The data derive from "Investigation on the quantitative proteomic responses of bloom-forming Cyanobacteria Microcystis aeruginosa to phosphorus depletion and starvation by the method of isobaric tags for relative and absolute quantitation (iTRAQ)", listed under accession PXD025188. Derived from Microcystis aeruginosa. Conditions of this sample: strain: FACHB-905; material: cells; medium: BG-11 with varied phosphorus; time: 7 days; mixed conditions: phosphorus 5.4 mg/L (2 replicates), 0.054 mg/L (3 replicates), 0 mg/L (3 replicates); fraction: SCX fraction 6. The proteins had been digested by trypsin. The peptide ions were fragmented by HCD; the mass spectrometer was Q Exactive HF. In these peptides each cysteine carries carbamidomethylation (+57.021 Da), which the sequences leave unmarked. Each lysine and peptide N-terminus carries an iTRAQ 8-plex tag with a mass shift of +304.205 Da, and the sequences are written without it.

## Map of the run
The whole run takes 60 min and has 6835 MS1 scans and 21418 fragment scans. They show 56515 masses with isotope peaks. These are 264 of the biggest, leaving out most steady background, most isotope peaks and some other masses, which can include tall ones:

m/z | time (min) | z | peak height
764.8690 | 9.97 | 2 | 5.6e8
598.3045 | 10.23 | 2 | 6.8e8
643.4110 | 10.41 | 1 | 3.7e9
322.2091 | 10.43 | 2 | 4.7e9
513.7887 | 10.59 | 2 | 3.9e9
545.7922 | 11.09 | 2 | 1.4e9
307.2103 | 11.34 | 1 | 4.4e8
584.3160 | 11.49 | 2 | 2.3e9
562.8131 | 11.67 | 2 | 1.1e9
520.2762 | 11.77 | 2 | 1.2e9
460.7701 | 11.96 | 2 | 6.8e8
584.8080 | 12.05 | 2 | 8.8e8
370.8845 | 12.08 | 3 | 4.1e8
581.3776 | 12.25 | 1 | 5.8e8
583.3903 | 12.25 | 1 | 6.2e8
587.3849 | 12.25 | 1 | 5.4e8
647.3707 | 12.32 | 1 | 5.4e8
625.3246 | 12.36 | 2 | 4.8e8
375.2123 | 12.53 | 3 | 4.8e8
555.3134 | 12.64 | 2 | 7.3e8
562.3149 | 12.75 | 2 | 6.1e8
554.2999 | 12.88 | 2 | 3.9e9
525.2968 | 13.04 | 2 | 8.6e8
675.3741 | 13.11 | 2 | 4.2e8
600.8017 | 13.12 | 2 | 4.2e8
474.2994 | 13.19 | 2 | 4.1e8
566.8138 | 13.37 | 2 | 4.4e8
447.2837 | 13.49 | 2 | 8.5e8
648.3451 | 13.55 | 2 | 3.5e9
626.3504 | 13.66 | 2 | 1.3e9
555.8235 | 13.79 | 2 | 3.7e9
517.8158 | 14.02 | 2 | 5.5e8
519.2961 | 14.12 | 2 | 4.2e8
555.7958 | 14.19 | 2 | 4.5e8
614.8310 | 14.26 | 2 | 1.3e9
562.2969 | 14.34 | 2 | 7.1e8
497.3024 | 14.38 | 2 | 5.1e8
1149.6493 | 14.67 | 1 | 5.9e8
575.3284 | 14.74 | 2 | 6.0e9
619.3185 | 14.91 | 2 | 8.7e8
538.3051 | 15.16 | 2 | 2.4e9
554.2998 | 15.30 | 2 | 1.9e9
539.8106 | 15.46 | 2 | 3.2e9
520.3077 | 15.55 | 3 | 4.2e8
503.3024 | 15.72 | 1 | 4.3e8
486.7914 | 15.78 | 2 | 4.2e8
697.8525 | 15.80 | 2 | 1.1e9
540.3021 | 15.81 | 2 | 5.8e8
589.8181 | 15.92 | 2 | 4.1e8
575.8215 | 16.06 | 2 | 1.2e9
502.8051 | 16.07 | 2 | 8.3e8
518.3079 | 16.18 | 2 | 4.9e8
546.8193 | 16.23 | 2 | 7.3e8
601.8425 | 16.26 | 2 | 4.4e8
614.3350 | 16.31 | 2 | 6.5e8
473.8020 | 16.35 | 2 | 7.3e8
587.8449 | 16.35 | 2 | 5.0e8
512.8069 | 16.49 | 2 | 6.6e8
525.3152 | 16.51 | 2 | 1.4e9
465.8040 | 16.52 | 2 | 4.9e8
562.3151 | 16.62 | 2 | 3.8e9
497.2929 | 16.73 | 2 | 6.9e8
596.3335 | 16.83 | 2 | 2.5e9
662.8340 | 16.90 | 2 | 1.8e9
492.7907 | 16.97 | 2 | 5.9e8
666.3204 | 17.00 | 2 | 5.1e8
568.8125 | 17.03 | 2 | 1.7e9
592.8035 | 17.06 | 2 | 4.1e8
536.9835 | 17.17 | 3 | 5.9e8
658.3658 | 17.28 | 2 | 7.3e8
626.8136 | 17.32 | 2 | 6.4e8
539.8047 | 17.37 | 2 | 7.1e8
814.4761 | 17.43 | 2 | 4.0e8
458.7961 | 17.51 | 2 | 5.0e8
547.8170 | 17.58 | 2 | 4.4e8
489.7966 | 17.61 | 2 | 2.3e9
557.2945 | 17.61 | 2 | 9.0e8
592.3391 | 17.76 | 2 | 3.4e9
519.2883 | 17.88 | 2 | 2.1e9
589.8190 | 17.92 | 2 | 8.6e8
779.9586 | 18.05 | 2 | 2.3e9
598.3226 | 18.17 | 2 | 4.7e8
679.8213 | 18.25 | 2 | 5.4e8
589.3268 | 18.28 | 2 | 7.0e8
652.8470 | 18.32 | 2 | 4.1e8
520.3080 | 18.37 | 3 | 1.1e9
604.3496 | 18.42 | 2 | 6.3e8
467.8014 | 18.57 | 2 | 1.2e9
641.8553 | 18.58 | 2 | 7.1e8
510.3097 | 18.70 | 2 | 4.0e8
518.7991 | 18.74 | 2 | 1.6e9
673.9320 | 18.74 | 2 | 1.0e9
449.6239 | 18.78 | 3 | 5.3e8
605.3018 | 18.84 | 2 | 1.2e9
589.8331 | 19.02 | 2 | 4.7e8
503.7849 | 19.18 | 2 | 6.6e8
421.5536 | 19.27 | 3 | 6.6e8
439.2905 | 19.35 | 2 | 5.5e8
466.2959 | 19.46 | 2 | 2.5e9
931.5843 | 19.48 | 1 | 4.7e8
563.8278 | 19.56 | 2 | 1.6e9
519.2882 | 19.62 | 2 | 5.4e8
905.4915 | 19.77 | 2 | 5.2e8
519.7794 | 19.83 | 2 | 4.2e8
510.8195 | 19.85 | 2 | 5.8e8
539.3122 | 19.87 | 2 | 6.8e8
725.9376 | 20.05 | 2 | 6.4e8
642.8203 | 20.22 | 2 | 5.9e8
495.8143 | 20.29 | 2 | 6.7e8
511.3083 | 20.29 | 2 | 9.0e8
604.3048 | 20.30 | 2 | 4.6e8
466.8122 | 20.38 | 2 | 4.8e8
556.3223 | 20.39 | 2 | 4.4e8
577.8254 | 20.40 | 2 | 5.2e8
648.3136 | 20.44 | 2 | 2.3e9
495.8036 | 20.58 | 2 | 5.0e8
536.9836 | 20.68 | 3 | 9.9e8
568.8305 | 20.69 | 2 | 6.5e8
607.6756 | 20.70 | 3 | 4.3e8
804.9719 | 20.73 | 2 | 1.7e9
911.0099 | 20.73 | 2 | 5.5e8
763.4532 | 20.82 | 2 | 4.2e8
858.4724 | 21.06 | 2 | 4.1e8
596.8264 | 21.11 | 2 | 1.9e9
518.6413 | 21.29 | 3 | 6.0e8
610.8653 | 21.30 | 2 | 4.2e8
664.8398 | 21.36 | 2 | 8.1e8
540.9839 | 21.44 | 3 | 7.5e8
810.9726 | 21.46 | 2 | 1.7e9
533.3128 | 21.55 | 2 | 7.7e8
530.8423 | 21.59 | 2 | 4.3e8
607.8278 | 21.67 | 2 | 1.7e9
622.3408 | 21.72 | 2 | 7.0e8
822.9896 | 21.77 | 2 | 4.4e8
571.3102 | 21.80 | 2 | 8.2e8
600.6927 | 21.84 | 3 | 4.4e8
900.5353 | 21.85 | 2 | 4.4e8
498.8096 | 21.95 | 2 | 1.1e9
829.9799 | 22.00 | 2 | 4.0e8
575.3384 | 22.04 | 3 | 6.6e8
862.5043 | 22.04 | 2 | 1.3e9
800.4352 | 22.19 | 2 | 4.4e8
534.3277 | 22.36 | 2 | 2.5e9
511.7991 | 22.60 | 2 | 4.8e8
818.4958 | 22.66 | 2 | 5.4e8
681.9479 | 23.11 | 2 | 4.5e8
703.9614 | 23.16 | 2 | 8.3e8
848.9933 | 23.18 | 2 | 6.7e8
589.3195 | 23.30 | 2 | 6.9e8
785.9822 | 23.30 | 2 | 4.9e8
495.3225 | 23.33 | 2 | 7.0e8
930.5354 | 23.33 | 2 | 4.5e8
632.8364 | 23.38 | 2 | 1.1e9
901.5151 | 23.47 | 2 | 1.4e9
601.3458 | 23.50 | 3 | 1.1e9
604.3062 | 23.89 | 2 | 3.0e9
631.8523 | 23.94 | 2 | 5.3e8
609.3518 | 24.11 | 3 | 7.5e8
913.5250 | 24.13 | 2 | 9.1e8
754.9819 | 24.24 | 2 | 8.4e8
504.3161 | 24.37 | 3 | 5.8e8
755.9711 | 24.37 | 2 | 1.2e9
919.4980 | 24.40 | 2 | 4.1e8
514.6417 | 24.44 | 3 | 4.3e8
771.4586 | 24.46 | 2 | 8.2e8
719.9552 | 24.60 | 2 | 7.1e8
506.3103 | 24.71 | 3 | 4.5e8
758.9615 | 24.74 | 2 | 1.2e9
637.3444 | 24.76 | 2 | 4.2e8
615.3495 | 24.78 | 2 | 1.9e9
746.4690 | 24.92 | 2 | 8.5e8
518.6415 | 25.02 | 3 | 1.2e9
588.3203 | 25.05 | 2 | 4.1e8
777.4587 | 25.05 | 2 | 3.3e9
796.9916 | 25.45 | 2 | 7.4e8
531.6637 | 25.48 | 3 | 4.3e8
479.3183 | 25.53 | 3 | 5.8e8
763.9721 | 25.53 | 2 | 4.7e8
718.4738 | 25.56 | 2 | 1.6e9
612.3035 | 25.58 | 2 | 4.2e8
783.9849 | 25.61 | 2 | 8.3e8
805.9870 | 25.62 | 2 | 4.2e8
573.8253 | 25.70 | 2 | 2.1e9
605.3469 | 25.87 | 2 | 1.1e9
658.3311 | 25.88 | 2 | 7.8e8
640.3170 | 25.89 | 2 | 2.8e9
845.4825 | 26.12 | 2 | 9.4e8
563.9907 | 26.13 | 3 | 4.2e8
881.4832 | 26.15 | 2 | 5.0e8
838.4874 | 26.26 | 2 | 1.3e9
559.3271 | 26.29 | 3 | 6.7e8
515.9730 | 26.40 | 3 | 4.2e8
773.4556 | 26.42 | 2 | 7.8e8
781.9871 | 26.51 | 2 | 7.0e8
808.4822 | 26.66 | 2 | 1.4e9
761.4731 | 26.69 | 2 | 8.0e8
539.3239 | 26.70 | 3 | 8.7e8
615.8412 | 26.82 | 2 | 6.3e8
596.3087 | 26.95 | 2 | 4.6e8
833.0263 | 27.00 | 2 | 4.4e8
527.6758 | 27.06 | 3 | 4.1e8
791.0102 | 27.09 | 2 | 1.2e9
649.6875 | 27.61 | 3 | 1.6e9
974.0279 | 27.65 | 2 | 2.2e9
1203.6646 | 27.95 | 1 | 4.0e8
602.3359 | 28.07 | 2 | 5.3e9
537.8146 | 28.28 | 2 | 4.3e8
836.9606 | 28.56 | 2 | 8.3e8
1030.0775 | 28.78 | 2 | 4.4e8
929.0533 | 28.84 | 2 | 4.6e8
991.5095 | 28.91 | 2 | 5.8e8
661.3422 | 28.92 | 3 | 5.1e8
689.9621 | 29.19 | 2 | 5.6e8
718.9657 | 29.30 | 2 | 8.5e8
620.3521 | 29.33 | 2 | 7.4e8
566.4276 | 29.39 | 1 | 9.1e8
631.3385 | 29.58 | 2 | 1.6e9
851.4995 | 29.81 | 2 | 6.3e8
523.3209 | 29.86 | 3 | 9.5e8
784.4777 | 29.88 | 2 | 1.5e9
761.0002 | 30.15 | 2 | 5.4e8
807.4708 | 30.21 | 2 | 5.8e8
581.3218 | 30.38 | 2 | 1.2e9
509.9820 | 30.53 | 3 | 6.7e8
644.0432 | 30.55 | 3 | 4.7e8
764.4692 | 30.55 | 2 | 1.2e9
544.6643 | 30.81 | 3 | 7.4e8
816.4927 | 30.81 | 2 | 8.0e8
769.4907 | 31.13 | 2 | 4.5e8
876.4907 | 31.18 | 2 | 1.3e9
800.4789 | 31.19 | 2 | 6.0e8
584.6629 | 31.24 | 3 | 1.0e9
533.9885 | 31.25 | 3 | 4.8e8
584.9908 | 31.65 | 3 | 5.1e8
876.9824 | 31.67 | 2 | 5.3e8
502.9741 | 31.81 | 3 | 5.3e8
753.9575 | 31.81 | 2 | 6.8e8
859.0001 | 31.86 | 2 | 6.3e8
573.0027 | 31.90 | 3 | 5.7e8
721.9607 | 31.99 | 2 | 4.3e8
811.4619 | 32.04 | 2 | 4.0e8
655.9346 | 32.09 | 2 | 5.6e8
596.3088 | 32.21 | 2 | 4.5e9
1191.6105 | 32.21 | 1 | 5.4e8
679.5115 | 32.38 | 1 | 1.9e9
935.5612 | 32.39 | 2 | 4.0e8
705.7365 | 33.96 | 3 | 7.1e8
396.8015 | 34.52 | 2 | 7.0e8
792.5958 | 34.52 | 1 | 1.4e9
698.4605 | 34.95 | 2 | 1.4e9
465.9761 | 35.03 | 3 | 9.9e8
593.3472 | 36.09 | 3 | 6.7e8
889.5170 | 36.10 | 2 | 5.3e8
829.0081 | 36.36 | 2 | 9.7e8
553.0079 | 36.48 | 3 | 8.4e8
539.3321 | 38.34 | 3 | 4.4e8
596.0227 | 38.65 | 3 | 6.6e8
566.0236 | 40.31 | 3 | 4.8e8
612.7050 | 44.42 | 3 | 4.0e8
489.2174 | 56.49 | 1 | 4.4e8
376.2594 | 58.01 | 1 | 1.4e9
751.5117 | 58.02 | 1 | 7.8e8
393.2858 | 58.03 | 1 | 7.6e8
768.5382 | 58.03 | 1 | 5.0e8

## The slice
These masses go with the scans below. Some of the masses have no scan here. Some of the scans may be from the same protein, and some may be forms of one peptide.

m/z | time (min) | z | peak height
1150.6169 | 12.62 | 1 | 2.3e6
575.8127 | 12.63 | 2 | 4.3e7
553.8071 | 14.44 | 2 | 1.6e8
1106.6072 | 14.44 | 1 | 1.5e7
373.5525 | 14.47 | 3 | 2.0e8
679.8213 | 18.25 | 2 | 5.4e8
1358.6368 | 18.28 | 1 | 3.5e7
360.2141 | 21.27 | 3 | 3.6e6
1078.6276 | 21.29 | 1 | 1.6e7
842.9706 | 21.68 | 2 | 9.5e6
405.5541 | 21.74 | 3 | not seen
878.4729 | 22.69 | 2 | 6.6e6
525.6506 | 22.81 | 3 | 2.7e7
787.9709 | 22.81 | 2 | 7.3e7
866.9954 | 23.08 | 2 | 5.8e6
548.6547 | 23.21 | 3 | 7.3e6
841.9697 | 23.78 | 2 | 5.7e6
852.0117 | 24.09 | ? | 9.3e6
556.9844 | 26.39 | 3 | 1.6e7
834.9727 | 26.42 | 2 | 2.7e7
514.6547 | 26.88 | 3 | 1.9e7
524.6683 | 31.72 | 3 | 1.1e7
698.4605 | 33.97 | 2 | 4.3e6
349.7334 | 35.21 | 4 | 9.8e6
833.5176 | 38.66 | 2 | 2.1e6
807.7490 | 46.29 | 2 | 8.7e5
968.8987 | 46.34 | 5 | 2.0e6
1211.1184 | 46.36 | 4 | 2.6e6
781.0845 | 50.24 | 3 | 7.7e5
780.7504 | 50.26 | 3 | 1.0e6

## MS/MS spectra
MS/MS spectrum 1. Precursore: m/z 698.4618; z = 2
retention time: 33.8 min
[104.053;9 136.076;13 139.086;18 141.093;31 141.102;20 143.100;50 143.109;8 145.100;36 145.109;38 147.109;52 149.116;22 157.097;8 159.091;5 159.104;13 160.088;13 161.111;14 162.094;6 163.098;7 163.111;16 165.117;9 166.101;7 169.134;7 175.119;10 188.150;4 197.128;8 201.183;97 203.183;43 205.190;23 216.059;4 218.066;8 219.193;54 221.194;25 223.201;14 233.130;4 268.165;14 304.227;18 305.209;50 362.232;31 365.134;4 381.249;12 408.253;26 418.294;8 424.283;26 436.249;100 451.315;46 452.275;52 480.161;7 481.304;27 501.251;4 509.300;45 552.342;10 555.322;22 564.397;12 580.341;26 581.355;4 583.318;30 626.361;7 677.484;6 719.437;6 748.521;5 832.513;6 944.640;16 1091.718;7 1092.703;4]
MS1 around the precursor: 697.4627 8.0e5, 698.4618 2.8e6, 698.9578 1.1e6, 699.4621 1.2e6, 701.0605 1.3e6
Sequences that fit:
#1 FPVALIK - very likely, 90%
Protein: Ribulose bisphosphate carboxylase large chain (cbbL, B0JVL8)
Assigned peaks:
b1	452.275
intact tag	305.209
y1	451.315
a1	424.283
y6	944.640
y2	564.397
b4	719.437
y3	677.484
b5	832.513
y4	748.521

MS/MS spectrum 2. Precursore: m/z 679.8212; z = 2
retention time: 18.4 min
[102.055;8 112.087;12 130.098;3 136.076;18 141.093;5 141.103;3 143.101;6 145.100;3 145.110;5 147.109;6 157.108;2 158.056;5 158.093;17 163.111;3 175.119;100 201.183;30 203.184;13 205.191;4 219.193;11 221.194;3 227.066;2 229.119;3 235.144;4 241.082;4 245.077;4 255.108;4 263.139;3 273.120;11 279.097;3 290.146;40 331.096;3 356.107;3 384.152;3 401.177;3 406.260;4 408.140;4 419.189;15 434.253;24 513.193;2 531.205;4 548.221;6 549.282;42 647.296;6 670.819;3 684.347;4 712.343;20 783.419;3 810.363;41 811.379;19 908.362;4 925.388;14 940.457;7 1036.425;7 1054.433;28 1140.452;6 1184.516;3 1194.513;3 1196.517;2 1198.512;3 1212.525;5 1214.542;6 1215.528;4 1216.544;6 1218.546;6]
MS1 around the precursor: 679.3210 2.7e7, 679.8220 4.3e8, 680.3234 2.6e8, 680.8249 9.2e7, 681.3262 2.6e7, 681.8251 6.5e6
Sequences that fit:
#1 EDYVEEDR - near certain, 99%
Protein: Ribulose bisphosphate carboxylase large chain (cbbL, B0JVL8)
Assigned peaks:
y1	175.119
b2	549.282
y6	810.363
y2	290.146
b1	434.253
b3	712.343
Imm-Y	136.076
y1-17	158.093
y3	419.189
y7	925.388
Imm-R-17	112.087
y2-17	273.120
Imm-E	102.055
b5	940.457
y5	647.296
y4	548.221
a3	684.347
internal ED	245.077
internal YV-28	235.144
y7-17	908.362
a1	406.260
y4-17	531.205
b7	1184.516
internal VE	229.119
internal YV	263.139
internal DY	279.097
y3-18	401.177
precursor-18^2	670.819
y1-18	157.108
internal ED-18	227.066

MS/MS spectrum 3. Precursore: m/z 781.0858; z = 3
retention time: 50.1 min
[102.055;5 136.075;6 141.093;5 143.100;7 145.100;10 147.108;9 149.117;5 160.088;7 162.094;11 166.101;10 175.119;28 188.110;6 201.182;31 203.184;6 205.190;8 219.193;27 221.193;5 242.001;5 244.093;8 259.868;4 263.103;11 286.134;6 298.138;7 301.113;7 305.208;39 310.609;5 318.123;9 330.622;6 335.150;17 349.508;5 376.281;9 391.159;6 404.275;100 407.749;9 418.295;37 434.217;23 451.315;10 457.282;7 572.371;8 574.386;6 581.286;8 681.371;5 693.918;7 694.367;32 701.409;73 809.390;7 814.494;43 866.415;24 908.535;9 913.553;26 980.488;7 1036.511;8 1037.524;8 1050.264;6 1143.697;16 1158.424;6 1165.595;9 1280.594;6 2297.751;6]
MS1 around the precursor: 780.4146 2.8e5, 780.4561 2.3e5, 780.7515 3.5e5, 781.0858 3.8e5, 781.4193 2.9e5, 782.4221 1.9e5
Sequences that fit:
#1 VPAEIVFDQGLGDLFVCR isolated at M+2 - very likely, 90%
#2 VPAEIVFDQ(+0.98)GLGDLFVCR isolated at M+1 - long shot, 10%
Protein: carbonic anhydrase (ecaB, B0JV01)
Assigned peaks, taking the likeliest candidate:
b1	404.275
b4	701.409
b5	814.494
y5	694.367
y1	175.119
b6	913.553
y7	866.415
y3	434.217
y2	335.150
internal FD	263.103
y2-17	318.123
a1	376.281
b3	572.371
internal DQ	244.093
y4	581.286
y9	1036.511
internal DQG	301.113
internal PAE	298.138
y6	809.390
internal FDQ	391.159
Imm-E	102.055

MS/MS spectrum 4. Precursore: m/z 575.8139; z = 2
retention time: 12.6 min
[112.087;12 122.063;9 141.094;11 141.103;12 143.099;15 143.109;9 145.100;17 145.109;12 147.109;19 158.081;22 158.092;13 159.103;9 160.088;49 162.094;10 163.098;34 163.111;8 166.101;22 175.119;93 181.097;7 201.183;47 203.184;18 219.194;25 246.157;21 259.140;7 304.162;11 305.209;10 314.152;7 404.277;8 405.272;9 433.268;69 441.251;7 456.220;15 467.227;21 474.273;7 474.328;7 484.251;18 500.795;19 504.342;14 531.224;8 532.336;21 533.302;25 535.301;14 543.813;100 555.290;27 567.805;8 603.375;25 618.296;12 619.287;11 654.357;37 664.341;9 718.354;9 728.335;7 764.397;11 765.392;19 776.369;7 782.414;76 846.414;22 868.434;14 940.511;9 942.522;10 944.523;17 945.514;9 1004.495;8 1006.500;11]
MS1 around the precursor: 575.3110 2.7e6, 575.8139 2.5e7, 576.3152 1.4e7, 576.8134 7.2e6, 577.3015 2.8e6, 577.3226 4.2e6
Sequences that fit:
#1 QVAPM(+15.99)ER - near certain, 98%
Protein: Small ribosomal subunit protein bS6 (rpsF, B0JSQ9)
Assigned peaks:
precursor-64^2	543.813
y1	175.119
b1	433.268
y6-64	654.357
y5-64	555.290
b3	603.375
b2	532.336
y4-64	484.251
a2	504.342
y1-17	158.092
Imm-R-17	112.087
y2	304.162
y5	619.287
a1	405.272
y6	718.354
y4-17	531.224

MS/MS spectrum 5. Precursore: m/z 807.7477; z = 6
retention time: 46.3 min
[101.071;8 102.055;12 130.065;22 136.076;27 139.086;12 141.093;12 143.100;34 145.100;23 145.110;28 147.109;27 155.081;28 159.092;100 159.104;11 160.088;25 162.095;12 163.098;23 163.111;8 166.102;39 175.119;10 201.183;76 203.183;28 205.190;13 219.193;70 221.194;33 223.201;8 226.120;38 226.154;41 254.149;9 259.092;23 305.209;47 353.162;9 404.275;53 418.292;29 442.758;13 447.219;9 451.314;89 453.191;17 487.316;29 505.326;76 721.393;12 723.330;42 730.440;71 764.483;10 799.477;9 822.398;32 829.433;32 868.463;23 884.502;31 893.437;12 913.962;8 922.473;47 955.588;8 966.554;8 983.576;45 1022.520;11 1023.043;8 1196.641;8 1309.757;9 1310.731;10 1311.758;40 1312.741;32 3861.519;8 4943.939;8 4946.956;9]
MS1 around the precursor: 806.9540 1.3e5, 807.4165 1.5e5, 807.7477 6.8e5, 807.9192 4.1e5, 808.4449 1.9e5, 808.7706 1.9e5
Sequences that fit:
#1 VTPQPGVPPEEAGAAVAAESSTGTWTTVWTDNLTDLDRYK isolated at M+2 - very likely, 90%
Protein: Ribulose bisphosphate carboxylase large chain (cbbL, B0JVL8)
Assigned peaks:
Imm-W	159.092
y1	451.314
b2	505.326
b4	730.440
b1	404.275
y12^2	922.473
intact tag	305.209
b7	983.576
y11^2	829.433
b6	884.502
b2-18	487.316
Imm-Y	136.076
y4-17	868.463
internal PPEE	453.191
Imm-E	102.055
y9^2	721.393
y14^2	1022.520
y8-17	1310.731
internal PGV	254.149
b7-17	966.554
y7-18	1196.641
y12-17^2	913.962
Imm-Q	101.071

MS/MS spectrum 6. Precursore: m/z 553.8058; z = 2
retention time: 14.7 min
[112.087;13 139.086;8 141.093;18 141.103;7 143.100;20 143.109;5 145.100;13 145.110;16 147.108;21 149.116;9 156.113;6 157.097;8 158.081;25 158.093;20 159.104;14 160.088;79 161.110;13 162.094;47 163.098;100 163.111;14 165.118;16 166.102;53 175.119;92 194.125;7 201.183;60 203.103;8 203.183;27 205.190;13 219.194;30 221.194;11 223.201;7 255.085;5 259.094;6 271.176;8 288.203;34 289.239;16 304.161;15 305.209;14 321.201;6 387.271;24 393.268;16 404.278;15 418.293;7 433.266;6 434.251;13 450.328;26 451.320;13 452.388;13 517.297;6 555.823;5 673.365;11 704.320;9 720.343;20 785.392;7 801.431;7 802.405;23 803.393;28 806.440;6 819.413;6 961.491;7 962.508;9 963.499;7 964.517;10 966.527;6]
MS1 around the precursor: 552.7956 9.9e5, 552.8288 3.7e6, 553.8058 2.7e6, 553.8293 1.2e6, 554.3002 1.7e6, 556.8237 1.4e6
Sequences that fit:
#1 EGNDVIR - very likely, 90%
Protein: Ribulose bisphosphate carboxylase large chain (cbbL, B0JVL8)
Assigned peaks:
y1	175.119
y2	288.203
y3	387.271
y1-17	158.093
b4	720.343
b1	434.251
Imm-R-17	112.087
y6	673.365
y2-17	271.176
b5	819.413

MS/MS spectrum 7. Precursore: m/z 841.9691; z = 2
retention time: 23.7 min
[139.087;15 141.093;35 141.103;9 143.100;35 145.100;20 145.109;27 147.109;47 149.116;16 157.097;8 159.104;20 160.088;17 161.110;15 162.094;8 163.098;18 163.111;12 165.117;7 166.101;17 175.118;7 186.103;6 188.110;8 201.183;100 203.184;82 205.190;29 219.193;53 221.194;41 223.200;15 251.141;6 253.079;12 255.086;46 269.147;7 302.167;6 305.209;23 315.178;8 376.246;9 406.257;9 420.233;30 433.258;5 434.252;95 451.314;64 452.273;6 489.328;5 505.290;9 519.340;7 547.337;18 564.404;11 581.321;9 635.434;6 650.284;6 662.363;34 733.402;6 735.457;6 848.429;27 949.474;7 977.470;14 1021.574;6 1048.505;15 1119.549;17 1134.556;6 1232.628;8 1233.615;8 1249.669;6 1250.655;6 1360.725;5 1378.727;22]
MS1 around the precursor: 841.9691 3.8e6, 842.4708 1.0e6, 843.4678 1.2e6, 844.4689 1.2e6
Sequences that fit:
#1 ELDADEAALK - near certain, 99%
Protein: DUF3318 domain-containing protein (MAE_00880, B0JFM3)
Assigned peaks:
b1	434.252
y1	451.314
b3	662.363
b5	848.429
intact tag	305.209
b2	547.337
b8	1119.549
b7	1048.505
b6	977.470
y2	564.404
a1	406.257
b9	1232.628
a2	519.340
a6	949.474
b4	733.402
y7	1021.574
y9	1249.669
y3	635.434

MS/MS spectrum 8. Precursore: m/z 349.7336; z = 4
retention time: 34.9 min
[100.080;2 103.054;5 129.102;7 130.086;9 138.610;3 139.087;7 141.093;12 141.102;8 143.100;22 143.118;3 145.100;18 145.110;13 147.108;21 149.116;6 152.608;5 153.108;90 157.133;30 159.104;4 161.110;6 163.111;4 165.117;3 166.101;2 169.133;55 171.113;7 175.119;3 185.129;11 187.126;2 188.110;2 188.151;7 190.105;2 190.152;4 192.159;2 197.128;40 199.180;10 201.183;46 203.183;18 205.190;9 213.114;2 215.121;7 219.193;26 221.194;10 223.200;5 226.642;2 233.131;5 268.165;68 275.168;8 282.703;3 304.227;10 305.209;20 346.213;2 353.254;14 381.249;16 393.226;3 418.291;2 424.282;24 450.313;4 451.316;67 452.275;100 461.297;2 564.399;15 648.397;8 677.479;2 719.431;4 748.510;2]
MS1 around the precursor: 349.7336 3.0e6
The same neutral mass as scan 1, at another charge. Shared peaks include scan 1's b1, b4, y1, y2, y3 and y4.
Sequences that fit:
#1 FPVALIK - near certain, 98%
Protein: Ribulose bisphosphate carboxylase large chain (cbbL, B0JVL8)
Assigned peaks:
b1	452.275
internal PVA	268.165
y1	451.316
a1	424.282
intact tag	305.209
internal PVAL	381.249
y2	564.399
b3	648.397
b4	719.431
y2^2	282.703
y4	748.510
y3	677.479

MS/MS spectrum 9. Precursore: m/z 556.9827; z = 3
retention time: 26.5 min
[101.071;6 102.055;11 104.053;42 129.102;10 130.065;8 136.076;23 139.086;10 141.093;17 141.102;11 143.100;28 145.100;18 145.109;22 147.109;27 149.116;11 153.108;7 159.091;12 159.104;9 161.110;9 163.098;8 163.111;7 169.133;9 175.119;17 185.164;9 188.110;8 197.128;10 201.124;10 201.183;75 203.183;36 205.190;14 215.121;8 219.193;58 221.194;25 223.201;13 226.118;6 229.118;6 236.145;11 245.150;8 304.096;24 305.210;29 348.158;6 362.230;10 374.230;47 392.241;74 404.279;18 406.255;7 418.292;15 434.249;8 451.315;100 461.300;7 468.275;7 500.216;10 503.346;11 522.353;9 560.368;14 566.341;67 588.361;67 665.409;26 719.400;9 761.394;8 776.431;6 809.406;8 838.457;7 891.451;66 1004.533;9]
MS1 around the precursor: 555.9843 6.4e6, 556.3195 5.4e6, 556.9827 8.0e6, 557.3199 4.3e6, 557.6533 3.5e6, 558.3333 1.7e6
Sequences that fit:
#1 SPVMGDLVDK - near certain, 99%
Protein: carbonic anhydrase (ecaB, B0JV01)
Assigned peaks:
y1	451.315
b1	392.241
b3	588.361
y2	566.341
b6	891.451
Imm-M	104.053
intact tag	305.210
y3	665.409
internal MGD	304.096
a3	560.368
internal PVMGD	500.216
b4	719.400
b7	1004.533
a2	461.300

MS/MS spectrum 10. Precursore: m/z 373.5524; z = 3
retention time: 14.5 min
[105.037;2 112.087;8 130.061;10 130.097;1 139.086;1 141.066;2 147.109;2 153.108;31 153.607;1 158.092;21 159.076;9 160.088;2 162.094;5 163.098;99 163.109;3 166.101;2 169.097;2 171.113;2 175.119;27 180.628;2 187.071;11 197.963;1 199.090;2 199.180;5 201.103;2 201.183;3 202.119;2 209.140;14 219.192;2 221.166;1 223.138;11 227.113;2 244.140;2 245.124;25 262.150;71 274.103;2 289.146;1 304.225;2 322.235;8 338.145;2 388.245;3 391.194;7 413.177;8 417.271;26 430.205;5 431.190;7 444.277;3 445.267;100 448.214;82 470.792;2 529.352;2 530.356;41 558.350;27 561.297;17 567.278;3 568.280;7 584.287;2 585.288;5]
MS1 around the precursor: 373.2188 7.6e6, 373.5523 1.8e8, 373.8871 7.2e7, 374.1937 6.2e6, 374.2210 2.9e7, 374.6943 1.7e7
Sequences that fit: not identified

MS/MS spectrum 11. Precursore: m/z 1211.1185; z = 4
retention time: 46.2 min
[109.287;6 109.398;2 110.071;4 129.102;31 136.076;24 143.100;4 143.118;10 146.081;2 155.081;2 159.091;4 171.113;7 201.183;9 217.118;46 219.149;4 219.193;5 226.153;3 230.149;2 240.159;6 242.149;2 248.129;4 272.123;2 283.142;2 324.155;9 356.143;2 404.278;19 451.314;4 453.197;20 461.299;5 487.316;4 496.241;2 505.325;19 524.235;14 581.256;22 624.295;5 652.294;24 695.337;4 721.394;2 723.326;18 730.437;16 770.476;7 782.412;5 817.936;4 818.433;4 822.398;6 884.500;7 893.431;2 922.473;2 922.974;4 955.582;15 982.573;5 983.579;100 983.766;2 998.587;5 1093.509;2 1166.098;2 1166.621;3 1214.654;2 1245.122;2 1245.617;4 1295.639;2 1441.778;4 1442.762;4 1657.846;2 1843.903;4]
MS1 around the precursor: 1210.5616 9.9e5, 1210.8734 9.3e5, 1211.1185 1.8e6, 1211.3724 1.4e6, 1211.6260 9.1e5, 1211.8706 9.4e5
Sequences that fit:
#1 VTPQPGVPPEEAGAAVAAESSTGTWTTVWTDNLTDLDRYK isolated at M+2 - very likely, 90%
Protein: Ribulose bisphosphate carboxylase large chain (cbbL, B0JVL8)
Assigned peaks:
b7	983.579
Imm-Y	136.076
internal PPEE	453.197
b1	404.278
b2	505.325
b4	730.437
a7	955.582
internal AV-28	143.118
internal PPE	324.155
b6	884.500
internal AV	171.113
y3	770.476
y5	998.587
y18^2 13C	1245.617
b2-18	487.316
Imm-W	159.091
y12^2 13C	922.974
y9	1441.778
y1	451.314
y11	1657.846
internal AAV	242.149
y7	1214.654
internal PG	155.081
y12^2	922.473
y19^2	1295.639
y18^2	1245.122
y9^2	721.394
y16^2	1166.098
internal AAE	272.123
internal PEE	356.143

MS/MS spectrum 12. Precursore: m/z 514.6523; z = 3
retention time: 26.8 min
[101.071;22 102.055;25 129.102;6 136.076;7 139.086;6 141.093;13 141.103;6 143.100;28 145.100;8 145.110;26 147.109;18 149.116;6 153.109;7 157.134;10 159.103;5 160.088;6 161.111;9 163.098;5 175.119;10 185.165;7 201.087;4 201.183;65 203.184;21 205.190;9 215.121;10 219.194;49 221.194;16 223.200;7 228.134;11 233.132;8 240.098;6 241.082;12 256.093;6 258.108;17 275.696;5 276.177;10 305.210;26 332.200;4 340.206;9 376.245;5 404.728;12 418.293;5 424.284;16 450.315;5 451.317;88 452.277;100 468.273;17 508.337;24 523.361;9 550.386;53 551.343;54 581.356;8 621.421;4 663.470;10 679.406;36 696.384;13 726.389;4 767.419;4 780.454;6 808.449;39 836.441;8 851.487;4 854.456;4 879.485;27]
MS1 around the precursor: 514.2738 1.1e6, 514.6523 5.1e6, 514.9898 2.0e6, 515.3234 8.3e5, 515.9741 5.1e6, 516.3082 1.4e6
Sequences that fit:
#1 FVQEAIVK - near certain, 99%
Protein: Ribulose bisphosphate carboxylase large chain (cbbL, B0JVL8)
Assigned peaks:
b1	452.277
y1	451.317
b2	551.343
y2	550.386
b4	808.449
b3	679.406
b5	879.485
intact tag	305.210
Imm-E	102.055
Imm-Q	101.071
internal QE	258.108
a1	424.284
internal VQ	228.134
y3	663.470
a4	780.454
internal QE-18	240.098
y2^2	275.696
internal EA	201.087
a5	851.487

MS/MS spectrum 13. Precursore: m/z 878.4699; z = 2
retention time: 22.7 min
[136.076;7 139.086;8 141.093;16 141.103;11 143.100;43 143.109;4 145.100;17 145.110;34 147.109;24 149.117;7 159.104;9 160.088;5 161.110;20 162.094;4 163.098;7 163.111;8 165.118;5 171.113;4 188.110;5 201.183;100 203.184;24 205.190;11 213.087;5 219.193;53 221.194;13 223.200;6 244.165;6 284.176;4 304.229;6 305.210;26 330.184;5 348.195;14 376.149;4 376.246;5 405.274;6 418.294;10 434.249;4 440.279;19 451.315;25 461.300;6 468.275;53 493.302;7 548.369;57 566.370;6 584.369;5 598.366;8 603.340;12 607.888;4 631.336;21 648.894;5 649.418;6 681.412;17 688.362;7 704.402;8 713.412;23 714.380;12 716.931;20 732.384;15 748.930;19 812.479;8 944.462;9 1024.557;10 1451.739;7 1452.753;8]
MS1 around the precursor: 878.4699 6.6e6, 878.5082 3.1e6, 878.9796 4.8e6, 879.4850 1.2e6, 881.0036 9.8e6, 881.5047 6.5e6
Sequences that fit:
#1 YYTPDYTPK - near certain, 99%
Protein: Ribulose bisphosphate carboxylase large chain (cbbL, B0JVL8)
Assigned peaks:
y2	548.369
b1	468.275
intact tag	305.210
y1	451.315
b2	631.336
a1	440.279
b3	732.384
b3-18	714.380
a2	603.340
y6	1024.557
b5	944.462
y4	812.479
Imm-Y	136.076
y3	649.418
internal PDY	376.149

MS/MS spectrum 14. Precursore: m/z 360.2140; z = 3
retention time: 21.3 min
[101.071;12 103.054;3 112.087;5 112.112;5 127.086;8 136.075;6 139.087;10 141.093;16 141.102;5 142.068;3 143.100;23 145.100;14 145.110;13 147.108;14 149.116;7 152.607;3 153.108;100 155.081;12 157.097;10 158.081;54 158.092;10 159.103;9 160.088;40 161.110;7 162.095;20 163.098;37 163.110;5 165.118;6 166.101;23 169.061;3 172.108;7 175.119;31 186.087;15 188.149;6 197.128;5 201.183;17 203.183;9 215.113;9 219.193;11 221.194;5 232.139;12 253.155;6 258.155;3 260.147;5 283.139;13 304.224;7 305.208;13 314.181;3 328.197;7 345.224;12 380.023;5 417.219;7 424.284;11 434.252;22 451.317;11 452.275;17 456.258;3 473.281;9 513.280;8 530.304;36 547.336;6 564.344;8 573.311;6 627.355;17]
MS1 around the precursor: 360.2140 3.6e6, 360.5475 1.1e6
Sequences that fit:
#1 FPGQIGR - very likely, 95%
Protein: carbonic anhydrase (ecaB, B0JV01)
Assigned peaks:
y5	530.304
y1	175.119
b1	452.275
y6	627.355
internal PGQ	283.139
Imm-Q	101.071
y3	345.224
y2	232.139
a1	424.284
y1-17	158.092
y2-17	215.113
y4	473.281
y5-17	513.280
y3-17	328.197
Imm-R-17	112.087
y4-17	456.258
y6^2	314.181

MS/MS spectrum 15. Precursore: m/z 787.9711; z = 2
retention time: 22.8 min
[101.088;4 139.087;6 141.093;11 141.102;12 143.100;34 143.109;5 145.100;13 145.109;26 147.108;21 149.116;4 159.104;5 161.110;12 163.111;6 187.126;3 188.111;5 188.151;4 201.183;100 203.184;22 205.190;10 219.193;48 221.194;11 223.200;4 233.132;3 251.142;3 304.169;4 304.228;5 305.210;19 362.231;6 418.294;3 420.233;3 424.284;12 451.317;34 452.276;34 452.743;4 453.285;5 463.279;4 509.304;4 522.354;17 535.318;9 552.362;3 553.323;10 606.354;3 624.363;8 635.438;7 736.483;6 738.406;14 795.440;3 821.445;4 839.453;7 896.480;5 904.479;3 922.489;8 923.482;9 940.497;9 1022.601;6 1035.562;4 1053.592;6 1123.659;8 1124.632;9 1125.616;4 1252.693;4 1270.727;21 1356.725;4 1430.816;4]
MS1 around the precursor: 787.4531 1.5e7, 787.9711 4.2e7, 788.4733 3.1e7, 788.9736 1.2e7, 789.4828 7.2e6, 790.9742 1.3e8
Sequences that fit:
#1 FTANTTLAK - near certain, 99%
Protein: Ribulose bisphosphate carboxylase large chain (cbbL, B0JVL8)
Assigned peaks:
y1	451.317
b1	452.276
intact tag	305.210
y2	522.354
b4	738.406
a1	424.284
b2	553.323
b8	1124.632
b6-17	923.482
b2-18	535.318
b6	940.497
y8	1123.659
b3	624.363
b6-18	922.489
b5	839.453
y3	635.438
y4	736.483
b7	1053.592
y7	1022.601
b7-18	1035.562
b5-18	821.445
b3-18	606.354

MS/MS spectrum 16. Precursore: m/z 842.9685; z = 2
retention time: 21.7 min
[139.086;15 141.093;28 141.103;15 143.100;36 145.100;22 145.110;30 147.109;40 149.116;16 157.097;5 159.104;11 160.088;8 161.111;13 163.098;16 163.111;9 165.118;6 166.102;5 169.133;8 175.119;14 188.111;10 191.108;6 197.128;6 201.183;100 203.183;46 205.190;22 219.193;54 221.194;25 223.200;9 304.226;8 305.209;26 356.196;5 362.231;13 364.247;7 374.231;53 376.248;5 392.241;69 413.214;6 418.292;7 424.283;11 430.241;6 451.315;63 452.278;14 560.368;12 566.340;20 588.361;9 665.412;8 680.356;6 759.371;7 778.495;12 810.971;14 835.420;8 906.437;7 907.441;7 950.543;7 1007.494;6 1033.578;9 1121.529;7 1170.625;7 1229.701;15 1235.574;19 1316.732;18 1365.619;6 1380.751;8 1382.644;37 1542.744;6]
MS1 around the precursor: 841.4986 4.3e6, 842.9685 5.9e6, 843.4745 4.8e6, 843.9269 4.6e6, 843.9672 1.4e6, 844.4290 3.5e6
Compared with scan 9, this peptide measures about 16.00 Da heavier. Recurring here: scan 9's b1, b3, y1, y2 and y3. Moved by the same mass: that scan's b6 to 907.441.
Sequences that fit:
#1 SPVM(+15.99)GDLVDK - near certain, 99%
Protein: carbonic anhydrase (ecaB, B0JV01)
Assigned peaks:
b1	392.241
y1	451.315
intact tag	305.209
y2	566.340
y9-64	1229.701
precursor-64^2	810.971
y4	778.495
a3	560.368
b3	588.361
y7-64	1033.578
y3	665.412
b6	907.441
b9-64	1170.625
a1	364.247
y6	950.543

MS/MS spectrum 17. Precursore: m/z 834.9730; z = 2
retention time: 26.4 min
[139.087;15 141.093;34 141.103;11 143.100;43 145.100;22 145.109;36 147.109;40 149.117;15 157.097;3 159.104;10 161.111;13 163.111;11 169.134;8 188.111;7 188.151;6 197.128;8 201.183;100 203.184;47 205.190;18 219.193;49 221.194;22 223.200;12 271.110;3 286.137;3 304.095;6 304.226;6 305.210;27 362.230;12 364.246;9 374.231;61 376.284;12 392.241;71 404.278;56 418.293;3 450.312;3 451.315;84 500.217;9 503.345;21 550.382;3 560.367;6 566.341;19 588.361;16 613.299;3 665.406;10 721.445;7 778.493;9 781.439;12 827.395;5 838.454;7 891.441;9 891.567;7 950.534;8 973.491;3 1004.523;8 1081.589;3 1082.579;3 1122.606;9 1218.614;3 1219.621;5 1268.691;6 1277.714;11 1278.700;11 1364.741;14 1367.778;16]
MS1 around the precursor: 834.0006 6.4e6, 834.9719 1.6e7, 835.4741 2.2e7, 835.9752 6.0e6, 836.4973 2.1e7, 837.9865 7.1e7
The same neutral mass as scan 9, at another charge and at about the same time. Shared peaks include that scan's b1, b3, b6, b7, y1, y2 and y3.
Sequences that fit:
#1 SPVMGDLVDK - near certain, 99%
Protein: carbonic anhydrase (ecaB, B0JV01)
Assigned peaks:
y1	451.315
b1	392.241
intact tag	305.210
y2	566.341
b3	588.361
y9	1277.714
y3	665.406
y4	778.493
b6	891.441
internal PVMGD	500.217
a1	364.246
b7	1004.523
y6	950.534
internal MGD	304.095
a3	560.367
y7	1081.589
internal GDL	286.137
internal PVMGDL	613.299
b9	1218.614

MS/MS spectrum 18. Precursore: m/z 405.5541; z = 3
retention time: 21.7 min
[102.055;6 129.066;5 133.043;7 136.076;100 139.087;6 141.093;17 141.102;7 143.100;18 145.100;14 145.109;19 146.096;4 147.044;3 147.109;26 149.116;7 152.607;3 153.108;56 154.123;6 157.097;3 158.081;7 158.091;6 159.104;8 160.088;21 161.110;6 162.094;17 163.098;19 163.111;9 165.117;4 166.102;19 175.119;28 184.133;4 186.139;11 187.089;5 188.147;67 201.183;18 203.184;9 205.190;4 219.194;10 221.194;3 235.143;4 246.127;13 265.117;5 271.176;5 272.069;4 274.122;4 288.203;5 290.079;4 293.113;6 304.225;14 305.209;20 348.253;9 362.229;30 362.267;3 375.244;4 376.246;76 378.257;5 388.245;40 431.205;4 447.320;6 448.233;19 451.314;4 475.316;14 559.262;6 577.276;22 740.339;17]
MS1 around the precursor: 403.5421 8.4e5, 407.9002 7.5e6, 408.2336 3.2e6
Sequences that fit:
#1 AVYECLR - near certain, 99%
Protein: Ribulose bisphosphate carboxylase large chain (cbbL, B0JVL8)
Assigned peaks:
Imm-Y	136.076
b1	376.246
y1	175.119
y4	577.276
y3	448.233
y5	740.339
b2	475.316
a1	348.253
Imm-C(cam)	133.043
y1-17	158.091
Imm-E	102.055
a2	447.320
y4-18	559.262
y2	288.203
y2-17	271.176
y3-17	431.205

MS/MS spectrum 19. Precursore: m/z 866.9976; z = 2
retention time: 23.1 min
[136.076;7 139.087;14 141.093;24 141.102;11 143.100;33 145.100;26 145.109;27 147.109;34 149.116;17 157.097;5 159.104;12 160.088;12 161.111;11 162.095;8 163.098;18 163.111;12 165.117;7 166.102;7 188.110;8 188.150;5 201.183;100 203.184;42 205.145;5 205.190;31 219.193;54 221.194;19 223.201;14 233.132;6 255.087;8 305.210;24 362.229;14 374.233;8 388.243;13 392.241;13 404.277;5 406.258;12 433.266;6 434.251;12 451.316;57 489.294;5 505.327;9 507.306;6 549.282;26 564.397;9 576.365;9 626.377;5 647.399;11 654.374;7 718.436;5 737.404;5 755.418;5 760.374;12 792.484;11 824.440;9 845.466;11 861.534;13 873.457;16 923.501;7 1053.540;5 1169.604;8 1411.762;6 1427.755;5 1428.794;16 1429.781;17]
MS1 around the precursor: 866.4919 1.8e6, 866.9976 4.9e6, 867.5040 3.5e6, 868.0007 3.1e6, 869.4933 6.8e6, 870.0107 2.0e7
Sequences that fit:
#1 TTFTSVGGNIK - very likely, 90%
Protein: McyC protein (mcyC, B0JPV3)
Assigned peaks:
y1	451.316
intact tag	305.210
b1	406.258
y5	792.484
b5-18	824.440
y2	564.397
b9	1169.604
b3	654.374
b6-18	923.501
b2	507.306
y4-17	718.436
b4-18	737.404
b4	755.418
a3	626.377
b2-18	489.294

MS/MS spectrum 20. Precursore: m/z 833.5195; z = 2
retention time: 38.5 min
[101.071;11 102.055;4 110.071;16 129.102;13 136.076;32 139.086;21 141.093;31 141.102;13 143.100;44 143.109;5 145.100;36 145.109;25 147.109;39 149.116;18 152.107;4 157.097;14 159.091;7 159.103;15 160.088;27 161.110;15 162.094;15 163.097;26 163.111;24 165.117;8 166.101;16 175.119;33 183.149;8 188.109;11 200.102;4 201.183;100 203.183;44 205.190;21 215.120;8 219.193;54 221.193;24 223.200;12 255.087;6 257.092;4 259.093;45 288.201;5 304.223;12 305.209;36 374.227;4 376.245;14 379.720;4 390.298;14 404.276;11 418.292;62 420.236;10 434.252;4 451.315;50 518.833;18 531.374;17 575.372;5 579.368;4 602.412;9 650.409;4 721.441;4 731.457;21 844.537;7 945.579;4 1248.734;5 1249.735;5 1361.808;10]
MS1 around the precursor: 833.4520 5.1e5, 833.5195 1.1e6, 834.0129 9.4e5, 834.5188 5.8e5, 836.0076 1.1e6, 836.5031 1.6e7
Sequences that fit:
#1 LLAELTAAQK - very likely, 95%
Protein: DUF3782 domain-containing protein (MAE_53030, B0JY87)
Assigned peaks:
b1	418.292
y1	451.315
intact tag	305.209
b4	731.457
b2	531.374
a1	390.298
Imm-Q	101.071
b3	602.412
b5	844.537
y9 13C	1249.735
y9	1248.734
y2	579.368
y3	650.409
b6	945.579
Imm-E	102.055
y4	721.441

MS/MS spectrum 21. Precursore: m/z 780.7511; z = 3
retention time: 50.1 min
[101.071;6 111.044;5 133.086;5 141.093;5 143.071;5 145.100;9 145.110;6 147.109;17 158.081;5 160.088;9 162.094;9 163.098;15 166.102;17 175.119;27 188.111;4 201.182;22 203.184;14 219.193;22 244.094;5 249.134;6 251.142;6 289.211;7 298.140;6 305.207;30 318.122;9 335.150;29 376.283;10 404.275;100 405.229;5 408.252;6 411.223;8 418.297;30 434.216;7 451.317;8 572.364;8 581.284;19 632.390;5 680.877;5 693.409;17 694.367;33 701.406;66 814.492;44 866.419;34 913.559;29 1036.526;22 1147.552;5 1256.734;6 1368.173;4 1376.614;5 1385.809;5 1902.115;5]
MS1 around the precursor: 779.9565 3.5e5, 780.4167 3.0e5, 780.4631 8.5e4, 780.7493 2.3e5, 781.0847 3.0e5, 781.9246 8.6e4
Sequences that fit:
#1 VPAEIVFDQGLGDLFVCR isolated at M+1 - near certain, 99%
Protein: carbonic anhydrase (ecaB, B0JV01)
Assigned peaks:
b1	404.275
b4	701.406
b5	814.492
y7	866.419
y5	694.367
y2	335.150
b6	913.559
y1	175.119
y9	1036.526
y4	581.284
a1	376.283
y2-17	318.122
b3	572.364
internal PAEI	411.223
y3	434.216
internal PAE	298.140
Imm-Q	101.071
y10-17	1147.552

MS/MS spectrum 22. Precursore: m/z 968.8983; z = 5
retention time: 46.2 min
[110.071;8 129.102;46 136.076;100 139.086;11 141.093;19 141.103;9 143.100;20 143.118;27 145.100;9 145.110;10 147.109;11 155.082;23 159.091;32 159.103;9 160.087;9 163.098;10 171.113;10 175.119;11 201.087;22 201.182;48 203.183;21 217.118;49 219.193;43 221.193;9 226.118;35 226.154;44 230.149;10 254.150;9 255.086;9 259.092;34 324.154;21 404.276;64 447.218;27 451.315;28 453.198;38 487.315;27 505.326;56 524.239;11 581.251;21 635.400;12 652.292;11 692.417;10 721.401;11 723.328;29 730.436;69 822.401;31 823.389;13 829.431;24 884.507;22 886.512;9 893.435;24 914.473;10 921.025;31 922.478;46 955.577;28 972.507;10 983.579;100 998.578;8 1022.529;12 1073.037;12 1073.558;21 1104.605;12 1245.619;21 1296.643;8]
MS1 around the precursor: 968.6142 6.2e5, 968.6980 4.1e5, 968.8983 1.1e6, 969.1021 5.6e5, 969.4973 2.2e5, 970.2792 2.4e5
Sequences that fit:
#1 VTPQPGVPPEEAGAAVAAESSTGTWTTVWTDNLTDLDRYK isolated at M+1 - very likely, 90%
Protein: Ribulose bisphosphate carboxylase large chain (cbbL, B0JVL8)
Assigned peaks:
b7	983.579
Imm-Y	136.076
b4	730.436
b1	404.276
b2	505.326
y12^2	922.478
internal PPEE	453.198
Imm-W	159.091
a7	955.577
y1	451.315
b2-18	487.315
y11^2	829.431
b6	884.507
internal PPE	324.154
internal PPEEAG	581.251
y14^2	1022.529
y15^2	1073.037
y9^2	721.401
internal PGV	254.150
y5	998.578

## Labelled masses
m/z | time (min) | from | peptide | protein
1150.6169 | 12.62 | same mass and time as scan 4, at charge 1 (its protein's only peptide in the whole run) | QVAPM(+15.99)ER | rpsF (rests on one peptide)
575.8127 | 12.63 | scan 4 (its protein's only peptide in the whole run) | QVAPM(+15.99)ER | rpsF (rests on one peptide)
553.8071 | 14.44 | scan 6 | EGNDVIR | cbbL
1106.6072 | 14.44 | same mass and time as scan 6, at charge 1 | EGNDVIR | cbbL
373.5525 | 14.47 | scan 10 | not assigned | -
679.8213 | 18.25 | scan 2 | EDYVEEDR | cbbL
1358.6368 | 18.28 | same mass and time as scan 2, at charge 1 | EDYVEEDR | cbbL
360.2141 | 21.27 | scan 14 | FPGQIGR | ecaB
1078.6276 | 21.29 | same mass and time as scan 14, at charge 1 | FPGQIGR | ecaB
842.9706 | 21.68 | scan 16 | SPVM(+15.99)GDLVDK | ecaB
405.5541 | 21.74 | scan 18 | AVYECLR | cbbL
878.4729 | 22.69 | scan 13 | YYTPDYTPK | cbbL
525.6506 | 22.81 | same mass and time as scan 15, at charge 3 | FTANTTLAK | cbbL
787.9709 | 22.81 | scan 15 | FTANTTLAK | cbbL
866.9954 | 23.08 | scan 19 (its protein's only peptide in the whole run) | TTFTSVGGNIK | mcyC (rests on one peptide)
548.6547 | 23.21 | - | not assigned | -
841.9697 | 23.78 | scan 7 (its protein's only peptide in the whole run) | ELDADEAALK | DUF3318 domain-containing protein (B0JFM3) (rests on one peptide)
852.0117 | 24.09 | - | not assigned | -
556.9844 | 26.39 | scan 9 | SPVMGDLVDK | ecaB
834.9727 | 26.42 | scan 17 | SPVMGDLVDK | ecaB
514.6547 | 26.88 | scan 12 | FVQEAIVK | cbbL
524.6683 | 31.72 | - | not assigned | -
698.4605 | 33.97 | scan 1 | FPVALIK | cbbL
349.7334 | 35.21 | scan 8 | FPVALIK | cbbL
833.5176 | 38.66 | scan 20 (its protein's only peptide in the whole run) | LLAELTAAQK | DUF3782 domain-containing protein (B0JY87) (rests on one peptide)
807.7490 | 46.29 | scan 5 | VTPQPGVPPEEAGAAVAAESSTGTWTTVWTDNLTDLDRYK isolated at M+2 | cbbL
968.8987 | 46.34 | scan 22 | VTPQPGVPPEEAGAAVAAESSTGTWTTVWTDNLTDLDRYK isolated at M+1 | cbbL
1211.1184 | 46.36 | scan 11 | VTPQPGVPPEEAGAAVAAESSTGTWTTVWTDNLTDLDRYK isolated at M+2 | cbbL
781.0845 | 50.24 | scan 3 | VPAEIVFDQGLGDLFVCR isolated at M+2 | ecaB
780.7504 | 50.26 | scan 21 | VPAEIVFDQGLGDLFVCR isolated at M+1 | ecaB

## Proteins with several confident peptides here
- Scans 1, 2, 5, 6, 8, 11, 12, 13, 15, 18 and 22: 8 peptides of Ribulose bisphosphate carboxylase large chain (cbbL, B0JVL8). These scans cover residues 20-28, 38-77, 136-142, 184-190, 216-223, 270-278, 347-354 and 436-442 of its 471 residues.
- Scans 3, 9, 14, 16, 17 and 21: 3 peptides of carbonic anhydrase (ecaB, B0JV01). These scans cover residues 104-121, 167-173 and 212-221 of its 241 residues.